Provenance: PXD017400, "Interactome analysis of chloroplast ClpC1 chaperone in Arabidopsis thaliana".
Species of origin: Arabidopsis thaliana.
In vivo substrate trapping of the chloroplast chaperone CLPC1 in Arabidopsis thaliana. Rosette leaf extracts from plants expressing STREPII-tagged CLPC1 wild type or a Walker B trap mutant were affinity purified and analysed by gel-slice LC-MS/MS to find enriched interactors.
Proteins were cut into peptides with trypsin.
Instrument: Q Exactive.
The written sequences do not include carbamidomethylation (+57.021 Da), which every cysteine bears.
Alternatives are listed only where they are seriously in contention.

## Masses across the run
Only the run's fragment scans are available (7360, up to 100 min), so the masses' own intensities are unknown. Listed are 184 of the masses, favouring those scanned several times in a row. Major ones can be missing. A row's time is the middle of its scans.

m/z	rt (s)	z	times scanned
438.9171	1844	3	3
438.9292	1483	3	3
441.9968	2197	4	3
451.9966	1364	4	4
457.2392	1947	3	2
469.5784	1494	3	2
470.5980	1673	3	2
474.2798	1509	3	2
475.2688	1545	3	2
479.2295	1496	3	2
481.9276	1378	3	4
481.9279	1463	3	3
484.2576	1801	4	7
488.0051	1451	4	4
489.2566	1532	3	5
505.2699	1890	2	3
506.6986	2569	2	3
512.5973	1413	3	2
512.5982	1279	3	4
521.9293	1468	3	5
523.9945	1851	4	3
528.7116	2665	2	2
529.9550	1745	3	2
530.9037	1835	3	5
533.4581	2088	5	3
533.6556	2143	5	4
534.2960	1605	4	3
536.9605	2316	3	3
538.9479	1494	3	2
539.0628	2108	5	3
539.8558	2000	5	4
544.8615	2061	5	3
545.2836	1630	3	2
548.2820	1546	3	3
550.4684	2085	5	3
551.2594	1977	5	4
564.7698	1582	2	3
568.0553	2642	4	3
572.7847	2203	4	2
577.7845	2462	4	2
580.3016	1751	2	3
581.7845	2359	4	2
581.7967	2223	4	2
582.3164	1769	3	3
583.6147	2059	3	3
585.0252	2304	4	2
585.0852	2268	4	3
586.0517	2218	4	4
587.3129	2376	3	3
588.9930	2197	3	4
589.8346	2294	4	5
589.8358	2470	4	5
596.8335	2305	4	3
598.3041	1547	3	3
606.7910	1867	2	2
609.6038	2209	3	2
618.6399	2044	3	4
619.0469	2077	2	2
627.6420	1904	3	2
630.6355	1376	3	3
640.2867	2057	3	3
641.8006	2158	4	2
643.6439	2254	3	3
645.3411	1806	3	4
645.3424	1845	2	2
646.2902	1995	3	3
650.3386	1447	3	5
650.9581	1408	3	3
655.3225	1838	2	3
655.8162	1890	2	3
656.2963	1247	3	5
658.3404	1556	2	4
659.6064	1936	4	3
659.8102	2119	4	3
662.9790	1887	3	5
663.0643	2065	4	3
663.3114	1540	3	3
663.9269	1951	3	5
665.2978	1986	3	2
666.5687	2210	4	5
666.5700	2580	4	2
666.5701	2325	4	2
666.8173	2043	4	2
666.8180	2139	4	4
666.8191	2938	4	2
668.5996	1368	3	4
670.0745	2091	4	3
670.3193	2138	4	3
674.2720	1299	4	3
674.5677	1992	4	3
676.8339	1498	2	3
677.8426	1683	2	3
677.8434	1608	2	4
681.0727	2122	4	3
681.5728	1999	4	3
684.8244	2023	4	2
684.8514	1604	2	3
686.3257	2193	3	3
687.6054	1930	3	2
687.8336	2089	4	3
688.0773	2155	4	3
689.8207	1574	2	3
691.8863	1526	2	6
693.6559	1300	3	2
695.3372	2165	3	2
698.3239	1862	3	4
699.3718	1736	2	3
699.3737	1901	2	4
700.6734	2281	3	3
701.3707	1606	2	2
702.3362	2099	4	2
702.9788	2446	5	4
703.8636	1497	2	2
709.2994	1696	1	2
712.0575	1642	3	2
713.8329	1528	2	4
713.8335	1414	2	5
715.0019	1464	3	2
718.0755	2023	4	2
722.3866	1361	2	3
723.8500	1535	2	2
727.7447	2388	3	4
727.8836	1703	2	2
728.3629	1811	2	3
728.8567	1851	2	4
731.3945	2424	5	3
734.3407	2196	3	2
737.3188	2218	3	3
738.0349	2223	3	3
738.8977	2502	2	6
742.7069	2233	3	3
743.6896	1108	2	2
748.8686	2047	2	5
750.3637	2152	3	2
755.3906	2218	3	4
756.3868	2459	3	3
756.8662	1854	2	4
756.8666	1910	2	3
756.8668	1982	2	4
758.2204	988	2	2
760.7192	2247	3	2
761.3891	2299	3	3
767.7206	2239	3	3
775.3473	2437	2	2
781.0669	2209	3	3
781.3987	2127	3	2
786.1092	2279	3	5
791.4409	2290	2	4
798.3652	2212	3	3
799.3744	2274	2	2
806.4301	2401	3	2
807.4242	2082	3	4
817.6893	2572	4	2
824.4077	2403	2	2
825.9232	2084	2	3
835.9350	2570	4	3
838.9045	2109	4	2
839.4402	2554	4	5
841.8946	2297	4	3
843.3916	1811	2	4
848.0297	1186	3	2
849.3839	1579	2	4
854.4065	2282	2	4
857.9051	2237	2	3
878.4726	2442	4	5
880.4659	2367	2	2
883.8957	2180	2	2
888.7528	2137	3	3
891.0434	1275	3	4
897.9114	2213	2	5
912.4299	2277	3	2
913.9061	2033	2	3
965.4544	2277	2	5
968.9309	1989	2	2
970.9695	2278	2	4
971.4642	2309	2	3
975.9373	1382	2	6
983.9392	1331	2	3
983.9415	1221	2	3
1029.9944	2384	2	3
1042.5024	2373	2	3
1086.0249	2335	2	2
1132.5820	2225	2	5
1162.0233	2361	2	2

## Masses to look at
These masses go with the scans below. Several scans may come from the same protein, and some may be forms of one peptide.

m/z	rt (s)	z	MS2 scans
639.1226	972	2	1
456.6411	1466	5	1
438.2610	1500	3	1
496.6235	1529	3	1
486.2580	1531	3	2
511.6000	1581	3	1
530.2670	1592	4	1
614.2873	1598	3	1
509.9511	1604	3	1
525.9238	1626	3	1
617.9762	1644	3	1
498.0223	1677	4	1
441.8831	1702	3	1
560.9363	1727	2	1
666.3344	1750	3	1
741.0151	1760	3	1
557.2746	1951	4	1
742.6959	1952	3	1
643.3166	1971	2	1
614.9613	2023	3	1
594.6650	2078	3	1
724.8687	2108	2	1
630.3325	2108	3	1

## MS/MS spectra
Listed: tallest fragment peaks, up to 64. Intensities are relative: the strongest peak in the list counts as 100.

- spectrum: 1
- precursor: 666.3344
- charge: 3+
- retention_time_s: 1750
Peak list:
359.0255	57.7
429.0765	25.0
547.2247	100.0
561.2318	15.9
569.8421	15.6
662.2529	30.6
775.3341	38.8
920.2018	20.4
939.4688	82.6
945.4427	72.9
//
Sequences that fit: {"IGRPTDNGQIGIIDPDCR": "probable, 90%"}
Matched peaks:
m/z 547.2247: y4
m/z 662.2529: y5
m/z 775.3341: y6
m/z 939.4688: b9
m/z 945.4427: y8

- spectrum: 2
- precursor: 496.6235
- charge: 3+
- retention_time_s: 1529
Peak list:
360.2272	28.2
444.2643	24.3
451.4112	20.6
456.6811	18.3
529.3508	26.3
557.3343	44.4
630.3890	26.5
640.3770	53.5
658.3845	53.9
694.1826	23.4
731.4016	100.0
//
Sequences that fit: {"RLSSITVGQSVVNK": "probable, 90%"}
Matched peaks:
m/z 360.2272: y3
m/z 444.2643: b4
m/z 557.3343: b5
m/z 630.3890: a6
m/z 640.3770: b6-H2O
m/z 658.3845: b6
m/z 731.4016: y7

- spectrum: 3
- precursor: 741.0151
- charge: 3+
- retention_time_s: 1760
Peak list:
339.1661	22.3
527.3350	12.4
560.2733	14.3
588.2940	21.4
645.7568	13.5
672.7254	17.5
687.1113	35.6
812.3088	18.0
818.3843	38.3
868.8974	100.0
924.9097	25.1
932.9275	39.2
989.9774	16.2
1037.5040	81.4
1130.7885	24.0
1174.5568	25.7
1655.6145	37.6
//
Sequences that fit: {"ENLQTCSTLHGDAFNSAISR": "probable, 90%"}
Matched peaks:
m/z 339.1661: b3-H2O
m/z 818.3843: y15^2
m/z 868.8974: y16^2
m/z 932.9275: y17^2
m/z 1037.5040: y10
m/z 1174.5568: y11

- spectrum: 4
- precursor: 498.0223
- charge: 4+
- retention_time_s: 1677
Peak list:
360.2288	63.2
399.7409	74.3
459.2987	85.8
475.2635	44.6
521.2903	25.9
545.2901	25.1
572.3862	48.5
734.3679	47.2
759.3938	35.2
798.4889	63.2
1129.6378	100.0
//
Sequences that fit: {"ELADTTTKPFSPEIVGKR": "probable, 90%"}
Matched peaks:
m/z 360.2288: y3
m/z 399.7409: y7^2
m/z 459.2987: y4
m/z 572.3862: y5
m/z 798.4889: y7
m/z 1129.6378: y10

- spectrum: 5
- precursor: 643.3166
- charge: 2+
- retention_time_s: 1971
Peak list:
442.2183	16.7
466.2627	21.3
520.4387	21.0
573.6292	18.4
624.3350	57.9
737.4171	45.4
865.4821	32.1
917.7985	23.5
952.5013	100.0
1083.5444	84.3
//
Sequences that fit: {"AMMSQLSAYGVK": "secure, 99%"}
Matched peaks:
m/z 466.2627: y4
m/z 624.3350: y6
m/z 737.4171: y7
m/z 865.4821: y8
m/z 952.5013: y9
m/z 1083.5444: y10

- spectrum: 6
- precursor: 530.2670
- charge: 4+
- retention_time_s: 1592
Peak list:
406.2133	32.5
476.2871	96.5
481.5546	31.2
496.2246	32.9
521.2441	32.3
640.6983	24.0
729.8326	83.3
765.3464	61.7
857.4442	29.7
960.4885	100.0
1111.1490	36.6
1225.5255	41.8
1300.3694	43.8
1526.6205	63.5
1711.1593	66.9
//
Sequences that fit: {"KTFVIASNCHPQTIDVCK": "probable, 90%"}
Matched peaks:
m/z 406.2133: y3
m/z 476.2871: b4
m/z 521.2441: y4
m/z 729.8326: y12^2
m/z 765.3464: y13^2
m/z 960.4885: y8

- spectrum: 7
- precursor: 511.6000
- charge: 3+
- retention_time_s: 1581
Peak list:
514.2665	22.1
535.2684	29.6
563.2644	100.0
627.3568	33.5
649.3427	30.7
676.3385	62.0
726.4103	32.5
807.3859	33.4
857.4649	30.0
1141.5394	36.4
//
Sequences that fit: {"RYDGAIMVIHETK": "probable, 90%"}
Matched peaks:
m/z 514.2665: y4
m/z 535.2684: a5
m/z 563.2644: b5
m/z 627.3568: y5
m/z 676.3385: b6
m/z 726.4103: y6
m/z 807.3859: b7
m/z 857.4649: y7

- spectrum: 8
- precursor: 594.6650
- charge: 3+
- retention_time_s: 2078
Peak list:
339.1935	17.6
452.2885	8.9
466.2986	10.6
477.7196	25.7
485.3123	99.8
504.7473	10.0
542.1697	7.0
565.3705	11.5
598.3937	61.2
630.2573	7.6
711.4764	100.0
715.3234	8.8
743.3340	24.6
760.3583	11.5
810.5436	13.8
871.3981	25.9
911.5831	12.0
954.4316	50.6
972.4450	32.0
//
Sequences that fit: {"LSHEEFQTVILPAAVK": "probable, 90%"}
Matched peaks:
m/z 477.7196: b8-H2O^2
m/z 485.3123: y5
m/z 598.3937: y6
m/z 711.4764: y7
m/z 743.3340: b6
m/z 810.5436: y8
m/z 871.3981: b7
m/z 911.5831: y9
m/z 954.4316: b8-H2O
m/z 972.4450: b8

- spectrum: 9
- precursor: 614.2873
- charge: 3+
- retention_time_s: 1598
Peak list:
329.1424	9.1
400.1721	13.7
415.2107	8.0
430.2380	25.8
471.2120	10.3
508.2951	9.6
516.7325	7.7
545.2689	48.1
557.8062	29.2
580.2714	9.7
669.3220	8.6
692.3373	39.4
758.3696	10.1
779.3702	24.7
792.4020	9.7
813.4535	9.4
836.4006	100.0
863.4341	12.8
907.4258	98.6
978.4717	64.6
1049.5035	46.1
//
Sequences that fit: not identified

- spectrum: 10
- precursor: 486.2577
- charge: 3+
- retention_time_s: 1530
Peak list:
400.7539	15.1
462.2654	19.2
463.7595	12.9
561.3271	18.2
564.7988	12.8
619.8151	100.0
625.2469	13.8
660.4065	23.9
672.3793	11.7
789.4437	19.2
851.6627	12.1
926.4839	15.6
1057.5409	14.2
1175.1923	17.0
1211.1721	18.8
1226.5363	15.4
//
Sequences that fit: {"TVQAMHEVVLSSR": "secure, 99%"}
Matched peaks:
m/z 462.2654: y4
m/z 463.7595: y8^2
m/z 561.3271: y5
m/z 564.7988: y10^2
m/z 619.8151: y11-H2O^2
m/z 660.4065: y6
m/z 789.4437: y7
m/z 1057.5409: y9

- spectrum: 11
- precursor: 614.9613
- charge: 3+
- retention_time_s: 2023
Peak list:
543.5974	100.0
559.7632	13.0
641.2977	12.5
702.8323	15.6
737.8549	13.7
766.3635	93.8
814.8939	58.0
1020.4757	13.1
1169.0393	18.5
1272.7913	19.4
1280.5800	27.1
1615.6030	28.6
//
Sequences that fit: {"[Acetyl]-ATPGASSARDEFVYMAK": "uncertain, 60%", "none of these": "uncertain, 40%"}
Matched peaks:
m/z 543.5974: y15^3
m/z 737.8549: y13^2
m/z 766.3635: y14^2
m/z 814.8939: y15^2

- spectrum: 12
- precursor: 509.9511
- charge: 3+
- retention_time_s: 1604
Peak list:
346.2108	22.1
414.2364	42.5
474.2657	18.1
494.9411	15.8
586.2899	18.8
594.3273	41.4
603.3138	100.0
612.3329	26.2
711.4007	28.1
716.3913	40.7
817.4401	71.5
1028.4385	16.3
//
Sequences that fit: {"N[Deamidated]GKIPTVTIEQAQK": "probable, 95%"}
Matched peaks:
m/z 346.2108: y3
m/z 414.2364: b4
m/z 474.2657: y4
m/z 594.3273: b6-H2O
m/z 603.3138: y5
m/z 612.3329: b6
m/z 711.4007: b7
m/z 716.3913: y6
m/z 817.4401: y7

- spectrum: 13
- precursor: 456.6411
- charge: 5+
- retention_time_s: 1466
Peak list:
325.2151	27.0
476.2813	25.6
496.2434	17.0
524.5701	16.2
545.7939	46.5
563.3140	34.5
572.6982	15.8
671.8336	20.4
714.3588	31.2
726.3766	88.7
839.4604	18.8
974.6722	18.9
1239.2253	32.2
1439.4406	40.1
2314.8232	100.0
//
Sequences that fit: {"SATHVFAASDRPTVIYSSNKK": "probable, 90%"}
Matched peaks:
m/z 476.2813: y4
m/z 563.3140: y5
m/z 714.3588: b7
m/z 726.3766: y6
m/z 839.4604: y7

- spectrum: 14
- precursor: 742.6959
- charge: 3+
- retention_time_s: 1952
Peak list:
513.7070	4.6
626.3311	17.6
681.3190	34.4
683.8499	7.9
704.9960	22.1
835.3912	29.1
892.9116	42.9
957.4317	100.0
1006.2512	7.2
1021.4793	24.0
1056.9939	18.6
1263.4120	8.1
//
Sequences that fit: {"IAKEDSTDDIERELYICR": "probable, 90%"}
Matched peaks:
m/z 626.3311: y9^2
m/z 681.3190: y16^3
m/z 683.8499: y10^2
m/z 704.9960: y17^3
m/z 835.3912: y13^2
m/z 892.9116: y14^2
m/z 957.4317: y15^2
m/z 1021.4793: y16^2
m/z 1056.9939: y17^2

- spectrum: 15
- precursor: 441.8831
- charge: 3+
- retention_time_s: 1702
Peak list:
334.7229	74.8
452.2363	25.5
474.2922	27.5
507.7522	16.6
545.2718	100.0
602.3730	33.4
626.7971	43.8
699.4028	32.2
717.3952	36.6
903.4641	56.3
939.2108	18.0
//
Sequences that fit: {"AYGEDADKWIR": "secure, 99%"}
Matched peaks:
m/z 452.2363: y7^2
m/z 507.7522: y8-H2O^2
m/z 545.2718: y9^2
m/z 602.3730: y4
m/z 626.7971: y10^2
m/z 717.3952: y5
m/z 903.4641: y7

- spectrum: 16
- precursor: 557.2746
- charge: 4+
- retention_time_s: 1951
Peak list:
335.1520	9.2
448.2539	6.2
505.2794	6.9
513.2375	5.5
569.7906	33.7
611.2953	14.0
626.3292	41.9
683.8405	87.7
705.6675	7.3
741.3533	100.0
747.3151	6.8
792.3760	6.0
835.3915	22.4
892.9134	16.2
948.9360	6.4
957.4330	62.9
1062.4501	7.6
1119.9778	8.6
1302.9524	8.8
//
Same neutral mass as scan 14, in a different charge state and at about the same time. Shared peaks include that scan's y9^2, y10^2, y13^2, y14^2 and y15^2.
Sequences that fit: {"IAKEDSTDDIERELYICR": "secure, 99%"}
Matched peaks:
m/z 335.1520: y2
m/z 569.7906: y8^2
m/z 611.2953: y4
m/z 626.3292: y9^2
m/z 683.8405: y10^2
m/z 741.3533: y11^2
m/z 835.3915: y13^2
m/z 892.9134: y14^2
m/z 948.9360: y15-NH3^2
m/z 957.4330: y15^2

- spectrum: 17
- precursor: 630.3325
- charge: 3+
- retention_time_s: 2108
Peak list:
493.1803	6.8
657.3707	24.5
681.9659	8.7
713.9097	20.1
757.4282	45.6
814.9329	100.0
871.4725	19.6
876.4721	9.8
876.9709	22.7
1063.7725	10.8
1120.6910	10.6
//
Sequences that fit: {"M[Oxidation]LDSIVTLVSRPEQER": "probable, 90%"}
Matched peaks:
m/z 657.3707: y11^2
m/z 713.9097: y12^2
m/z 757.4282: y13^2
m/z 814.9329: y14^2
m/z 871.4725: y15^2

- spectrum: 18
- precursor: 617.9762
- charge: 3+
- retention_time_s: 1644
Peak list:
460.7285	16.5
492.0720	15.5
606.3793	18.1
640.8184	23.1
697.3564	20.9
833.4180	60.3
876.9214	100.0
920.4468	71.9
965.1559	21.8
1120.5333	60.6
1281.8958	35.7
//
Sequences that fit: {"VSGNTIFCLDRDGKNR": "probable, 90%"}
Matched peaks:
m/z 640.8184: y10^2
m/z 697.3564: y11^2
m/z 833.4180: y14^2
m/z 876.9214: y15^2

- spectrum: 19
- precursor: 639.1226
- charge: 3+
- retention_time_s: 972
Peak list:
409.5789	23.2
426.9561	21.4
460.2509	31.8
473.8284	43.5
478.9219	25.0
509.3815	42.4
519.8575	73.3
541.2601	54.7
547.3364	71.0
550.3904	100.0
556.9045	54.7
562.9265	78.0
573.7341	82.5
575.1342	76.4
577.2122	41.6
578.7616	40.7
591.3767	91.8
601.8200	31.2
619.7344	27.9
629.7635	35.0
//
Sequences that fit: no confident match

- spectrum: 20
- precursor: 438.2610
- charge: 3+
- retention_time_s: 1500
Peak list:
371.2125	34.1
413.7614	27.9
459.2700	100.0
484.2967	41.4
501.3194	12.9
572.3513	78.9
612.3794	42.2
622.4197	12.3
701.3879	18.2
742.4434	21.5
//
Sequences that fit: {"LRVDKELGNIR": "probable, 90%"}
Matched peaks:
m/z 371.2125: b6^2
m/z 459.2700: y4
m/z 484.2967: b4
m/z 572.3513: y5
m/z 612.3794: b5
m/z 701.3879: y6

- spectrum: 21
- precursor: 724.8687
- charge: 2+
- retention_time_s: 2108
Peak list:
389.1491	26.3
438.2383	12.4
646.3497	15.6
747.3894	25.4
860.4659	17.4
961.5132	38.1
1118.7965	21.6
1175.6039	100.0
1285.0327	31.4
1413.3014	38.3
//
Sequences that fit: {"ICDVTLTELADAK": "secure, 99%"}
Matched peaks:
m/z 389.1491: b3
m/z 646.3497: y6
m/z 747.3894: y7
m/z 860.4659: y8
m/z 961.5132: y9
m/z 1175.6039: y11

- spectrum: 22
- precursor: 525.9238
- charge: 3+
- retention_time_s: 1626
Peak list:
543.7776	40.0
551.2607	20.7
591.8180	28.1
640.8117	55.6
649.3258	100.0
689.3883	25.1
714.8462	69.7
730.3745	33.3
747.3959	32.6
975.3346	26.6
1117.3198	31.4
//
Sequences that fit: {"FMDLANHQASLNSK": "probable, 90%"}
Matched peaks:
m/z 591.8180: y11^2
m/z 640.8117: y12-NH3^2
m/z 649.3258: y12^2
m/z 714.8462: y13^2
m/z 730.3745: y7-NH3
m/z 747.3959: y7

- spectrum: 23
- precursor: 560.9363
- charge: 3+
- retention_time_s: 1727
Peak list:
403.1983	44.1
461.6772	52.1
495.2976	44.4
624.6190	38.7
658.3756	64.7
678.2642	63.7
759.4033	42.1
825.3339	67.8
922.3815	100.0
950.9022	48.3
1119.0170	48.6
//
Sequences that fit: {"GRPLAYTPFCDNNR": "probable, 90%"}
Matched peaks:
m/z 403.1983: y3
m/z 495.2976: b5
m/z 658.3756: b6
m/z 678.2642: y5
m/z 759.4033: b7
m/z 825.3339: y6
m/z 922.3815: y7

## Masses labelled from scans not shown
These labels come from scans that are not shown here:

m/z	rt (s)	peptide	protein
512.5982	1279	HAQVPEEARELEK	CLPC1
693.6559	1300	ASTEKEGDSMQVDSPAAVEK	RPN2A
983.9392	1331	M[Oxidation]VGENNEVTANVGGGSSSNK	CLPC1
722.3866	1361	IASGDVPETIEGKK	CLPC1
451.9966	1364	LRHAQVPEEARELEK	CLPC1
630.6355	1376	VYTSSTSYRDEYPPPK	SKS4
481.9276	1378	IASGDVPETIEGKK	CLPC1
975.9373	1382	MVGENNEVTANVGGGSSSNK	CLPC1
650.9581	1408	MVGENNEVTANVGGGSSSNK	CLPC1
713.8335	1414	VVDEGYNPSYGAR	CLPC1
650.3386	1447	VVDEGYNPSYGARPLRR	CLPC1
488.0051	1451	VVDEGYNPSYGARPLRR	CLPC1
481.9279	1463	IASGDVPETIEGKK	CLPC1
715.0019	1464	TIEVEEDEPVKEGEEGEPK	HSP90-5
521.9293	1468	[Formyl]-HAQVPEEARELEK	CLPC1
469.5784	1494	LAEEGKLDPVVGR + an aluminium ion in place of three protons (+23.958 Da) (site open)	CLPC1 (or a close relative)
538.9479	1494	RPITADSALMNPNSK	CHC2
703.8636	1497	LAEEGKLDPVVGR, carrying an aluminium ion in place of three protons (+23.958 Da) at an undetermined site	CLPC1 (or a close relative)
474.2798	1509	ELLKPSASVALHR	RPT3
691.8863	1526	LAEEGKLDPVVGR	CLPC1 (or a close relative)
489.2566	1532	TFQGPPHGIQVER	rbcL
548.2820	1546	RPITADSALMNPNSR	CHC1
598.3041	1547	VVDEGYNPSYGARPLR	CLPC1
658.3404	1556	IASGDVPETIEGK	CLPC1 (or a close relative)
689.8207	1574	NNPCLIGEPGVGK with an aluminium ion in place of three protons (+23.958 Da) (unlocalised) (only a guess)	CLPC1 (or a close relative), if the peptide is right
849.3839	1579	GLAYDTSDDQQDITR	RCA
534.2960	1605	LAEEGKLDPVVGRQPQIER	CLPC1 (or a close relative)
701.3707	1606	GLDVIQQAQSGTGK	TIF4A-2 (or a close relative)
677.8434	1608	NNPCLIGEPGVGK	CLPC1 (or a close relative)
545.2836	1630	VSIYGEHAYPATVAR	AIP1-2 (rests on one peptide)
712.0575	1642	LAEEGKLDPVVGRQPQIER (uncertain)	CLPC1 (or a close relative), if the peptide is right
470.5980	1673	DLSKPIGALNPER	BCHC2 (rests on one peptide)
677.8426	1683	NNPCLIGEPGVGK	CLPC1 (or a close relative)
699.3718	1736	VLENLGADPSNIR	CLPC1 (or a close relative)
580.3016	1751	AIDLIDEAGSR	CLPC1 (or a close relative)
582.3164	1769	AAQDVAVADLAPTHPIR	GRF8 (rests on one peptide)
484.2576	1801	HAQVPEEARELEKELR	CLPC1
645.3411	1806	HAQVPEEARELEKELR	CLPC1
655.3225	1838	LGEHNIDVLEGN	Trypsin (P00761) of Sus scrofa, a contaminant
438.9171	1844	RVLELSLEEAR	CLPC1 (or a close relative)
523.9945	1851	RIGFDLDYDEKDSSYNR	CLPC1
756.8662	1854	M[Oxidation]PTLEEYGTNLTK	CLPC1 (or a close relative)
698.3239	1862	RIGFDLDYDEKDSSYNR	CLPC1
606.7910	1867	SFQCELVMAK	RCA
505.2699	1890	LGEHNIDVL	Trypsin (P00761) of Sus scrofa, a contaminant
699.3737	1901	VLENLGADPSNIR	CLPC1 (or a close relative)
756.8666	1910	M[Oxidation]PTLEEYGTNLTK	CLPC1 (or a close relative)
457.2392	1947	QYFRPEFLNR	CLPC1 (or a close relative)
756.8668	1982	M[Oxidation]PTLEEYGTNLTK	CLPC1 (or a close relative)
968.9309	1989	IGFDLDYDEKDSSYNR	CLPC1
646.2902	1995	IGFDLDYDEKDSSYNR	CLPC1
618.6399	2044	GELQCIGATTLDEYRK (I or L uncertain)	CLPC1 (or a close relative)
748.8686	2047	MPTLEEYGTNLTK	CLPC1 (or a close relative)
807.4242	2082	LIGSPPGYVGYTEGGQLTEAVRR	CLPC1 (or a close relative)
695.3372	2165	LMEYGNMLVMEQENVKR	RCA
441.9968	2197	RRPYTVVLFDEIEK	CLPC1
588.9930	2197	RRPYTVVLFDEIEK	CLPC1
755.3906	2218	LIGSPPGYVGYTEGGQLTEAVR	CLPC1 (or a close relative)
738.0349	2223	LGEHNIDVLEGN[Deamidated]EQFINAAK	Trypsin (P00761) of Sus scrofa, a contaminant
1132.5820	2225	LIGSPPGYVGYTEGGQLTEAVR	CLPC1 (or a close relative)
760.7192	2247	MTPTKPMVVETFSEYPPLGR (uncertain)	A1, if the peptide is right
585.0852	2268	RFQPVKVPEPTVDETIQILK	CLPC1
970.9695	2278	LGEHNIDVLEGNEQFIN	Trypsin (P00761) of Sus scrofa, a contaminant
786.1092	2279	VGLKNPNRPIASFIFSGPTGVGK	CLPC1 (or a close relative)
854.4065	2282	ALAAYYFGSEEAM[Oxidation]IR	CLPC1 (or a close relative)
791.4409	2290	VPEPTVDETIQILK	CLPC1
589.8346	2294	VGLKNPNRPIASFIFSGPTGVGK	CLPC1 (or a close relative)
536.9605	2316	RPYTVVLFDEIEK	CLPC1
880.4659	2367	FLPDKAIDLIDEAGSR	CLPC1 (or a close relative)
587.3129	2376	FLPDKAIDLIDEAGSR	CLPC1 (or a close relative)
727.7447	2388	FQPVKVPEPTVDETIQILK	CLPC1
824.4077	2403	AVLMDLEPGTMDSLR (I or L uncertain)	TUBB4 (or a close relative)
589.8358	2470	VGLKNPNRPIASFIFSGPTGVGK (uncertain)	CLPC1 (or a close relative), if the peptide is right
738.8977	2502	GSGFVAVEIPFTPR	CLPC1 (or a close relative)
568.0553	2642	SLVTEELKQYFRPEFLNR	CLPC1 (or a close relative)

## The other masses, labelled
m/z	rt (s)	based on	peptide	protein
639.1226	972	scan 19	unknown	-
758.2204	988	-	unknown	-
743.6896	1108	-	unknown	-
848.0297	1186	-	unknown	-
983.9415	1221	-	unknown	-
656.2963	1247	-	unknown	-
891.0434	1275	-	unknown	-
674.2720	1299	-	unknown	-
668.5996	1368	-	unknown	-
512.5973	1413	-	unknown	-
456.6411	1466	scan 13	SATHVFAASDRPTVIYSSNKK	DDB1A
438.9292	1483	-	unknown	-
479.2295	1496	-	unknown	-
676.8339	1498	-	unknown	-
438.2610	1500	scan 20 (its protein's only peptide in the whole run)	LRVDKELGNIR	ALPHA-ADR (or a close relative) (rests on one peptide)
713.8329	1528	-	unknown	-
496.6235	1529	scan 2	RLSSITVGQSVVNK	F19K16.1
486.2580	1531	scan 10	TVQAMHEVVLSSR	CLPD
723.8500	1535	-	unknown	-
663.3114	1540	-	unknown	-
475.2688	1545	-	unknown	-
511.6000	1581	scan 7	RYDGAIMVIHETK	Metal ion-binding protein (F4IX22)
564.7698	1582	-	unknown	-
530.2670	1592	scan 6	KTFVIASNCHPQTIDVCK	GLDP1 (or a close relative)
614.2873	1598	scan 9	unknown	-
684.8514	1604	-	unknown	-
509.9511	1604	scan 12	N[Deamidated]GKIPTVTIEQAQK	GLU1
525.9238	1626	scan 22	FMDLANHQASLNSK	ARM repeat superfamily protein (F4IVJ8)
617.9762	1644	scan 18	VSGNTIFCLDRDGKNR	At2g21390
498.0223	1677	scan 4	ELADTTTKPFSPEIVGKR	CARB
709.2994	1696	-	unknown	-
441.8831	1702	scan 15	AYGEDADKWIR	F19K16.1
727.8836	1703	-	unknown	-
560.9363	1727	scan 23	GRPLAYTPFCDNNR	UGGT
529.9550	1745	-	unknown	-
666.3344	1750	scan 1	IGRPTDNGQIGIIDPDCR	DDB1A (or a close relative)
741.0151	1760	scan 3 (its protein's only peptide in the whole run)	ENLQTCSTLHGDAFNSAISR	hypothetical protein (A0A7G2EJF0) (rests on one peptide)
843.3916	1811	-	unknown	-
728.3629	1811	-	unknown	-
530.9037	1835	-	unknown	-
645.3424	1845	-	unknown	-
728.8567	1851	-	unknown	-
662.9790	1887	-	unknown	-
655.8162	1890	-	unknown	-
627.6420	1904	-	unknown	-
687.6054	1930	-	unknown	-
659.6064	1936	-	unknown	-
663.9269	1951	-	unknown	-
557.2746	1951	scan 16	IAKEDSTDDIERELYICR	GLU1
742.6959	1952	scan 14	IAKEDSTDDIERELYICR	GLU1
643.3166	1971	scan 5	AMMSQLSAYGVK	ILA
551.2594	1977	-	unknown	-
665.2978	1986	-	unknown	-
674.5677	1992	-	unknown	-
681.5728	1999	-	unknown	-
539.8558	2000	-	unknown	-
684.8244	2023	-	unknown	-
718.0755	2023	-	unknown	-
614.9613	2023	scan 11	[Acetyl]-ATPGASSARDEFVYMAK (uncertain)	GRF1, if the peptide is right
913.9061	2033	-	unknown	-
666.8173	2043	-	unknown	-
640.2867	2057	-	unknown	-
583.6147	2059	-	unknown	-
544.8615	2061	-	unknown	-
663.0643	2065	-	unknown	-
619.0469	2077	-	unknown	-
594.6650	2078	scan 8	LSHEEFQTVILPAAVK	ILA
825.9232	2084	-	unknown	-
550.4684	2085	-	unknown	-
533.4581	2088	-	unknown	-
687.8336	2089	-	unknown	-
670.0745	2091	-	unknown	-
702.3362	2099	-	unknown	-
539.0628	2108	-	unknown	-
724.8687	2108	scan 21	ICDVTLTELADAK	ARM repeat superfamily protein (F4IVJ8)
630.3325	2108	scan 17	M[Oxidation]LDSIVTLVSRPEQER	CAS
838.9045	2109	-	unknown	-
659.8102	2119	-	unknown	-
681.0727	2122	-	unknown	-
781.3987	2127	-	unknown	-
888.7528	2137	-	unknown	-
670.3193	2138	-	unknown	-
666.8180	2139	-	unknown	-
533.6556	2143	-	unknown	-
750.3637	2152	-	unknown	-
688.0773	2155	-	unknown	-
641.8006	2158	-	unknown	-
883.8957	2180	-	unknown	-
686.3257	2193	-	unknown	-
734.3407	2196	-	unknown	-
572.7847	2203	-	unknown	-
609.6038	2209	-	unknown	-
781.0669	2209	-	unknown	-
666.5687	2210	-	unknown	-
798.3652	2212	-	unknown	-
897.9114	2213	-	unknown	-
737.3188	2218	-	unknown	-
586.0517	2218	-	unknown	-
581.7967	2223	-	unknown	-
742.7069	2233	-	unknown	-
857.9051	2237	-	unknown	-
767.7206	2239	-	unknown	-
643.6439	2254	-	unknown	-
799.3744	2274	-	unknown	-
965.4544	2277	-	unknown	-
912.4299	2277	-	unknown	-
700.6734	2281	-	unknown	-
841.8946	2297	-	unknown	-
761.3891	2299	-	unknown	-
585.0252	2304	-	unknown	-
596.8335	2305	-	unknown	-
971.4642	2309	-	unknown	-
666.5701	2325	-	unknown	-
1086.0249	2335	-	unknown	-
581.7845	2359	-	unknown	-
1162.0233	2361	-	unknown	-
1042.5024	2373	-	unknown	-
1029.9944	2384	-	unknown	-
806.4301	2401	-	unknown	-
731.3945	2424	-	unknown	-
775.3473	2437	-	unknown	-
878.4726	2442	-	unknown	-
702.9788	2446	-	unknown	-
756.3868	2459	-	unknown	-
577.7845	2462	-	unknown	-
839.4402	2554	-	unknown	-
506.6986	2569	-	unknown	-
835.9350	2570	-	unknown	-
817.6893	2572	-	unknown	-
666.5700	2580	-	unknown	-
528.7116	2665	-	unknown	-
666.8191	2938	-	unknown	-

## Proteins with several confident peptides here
- Scans 1 and 13: 2 peptides of DNA damage-binding protein 1a (DDB1A, Q9M0V3). These scans cover residues 111-128 and 639-659 of its 1088 residues. 1 of the peptides could also come from a close relative.
- Scans 2 and 15: 2 peptides of F18B13.11 protein (F19K16.1, Q9S7T4). These scans cover residues 268-281 and 506-516 of its 1076 residues.
- Scans 5 and 8: 2 peptides of Protein ILITYHIA (ILA, F4I893). These scans cover residues 360-375 and 1508-1519 of its 2696 residues.
- Scans 12, 14 and 16: 2 peptides of Ferredoxin-dependent glutamate synthase 1, chloroplastic/mitochondrial (GLU1, Q9ZNZ7). These scans cover residues 240-257 and 798-811 of its 1622 residues.
- Scans 21 and 22: 2 peptides of ARM repeat superfamily protein (At2g26780, F4IVJ8). These scans cover residues 1058-1071 and 1212-1224 of its 1826 residues.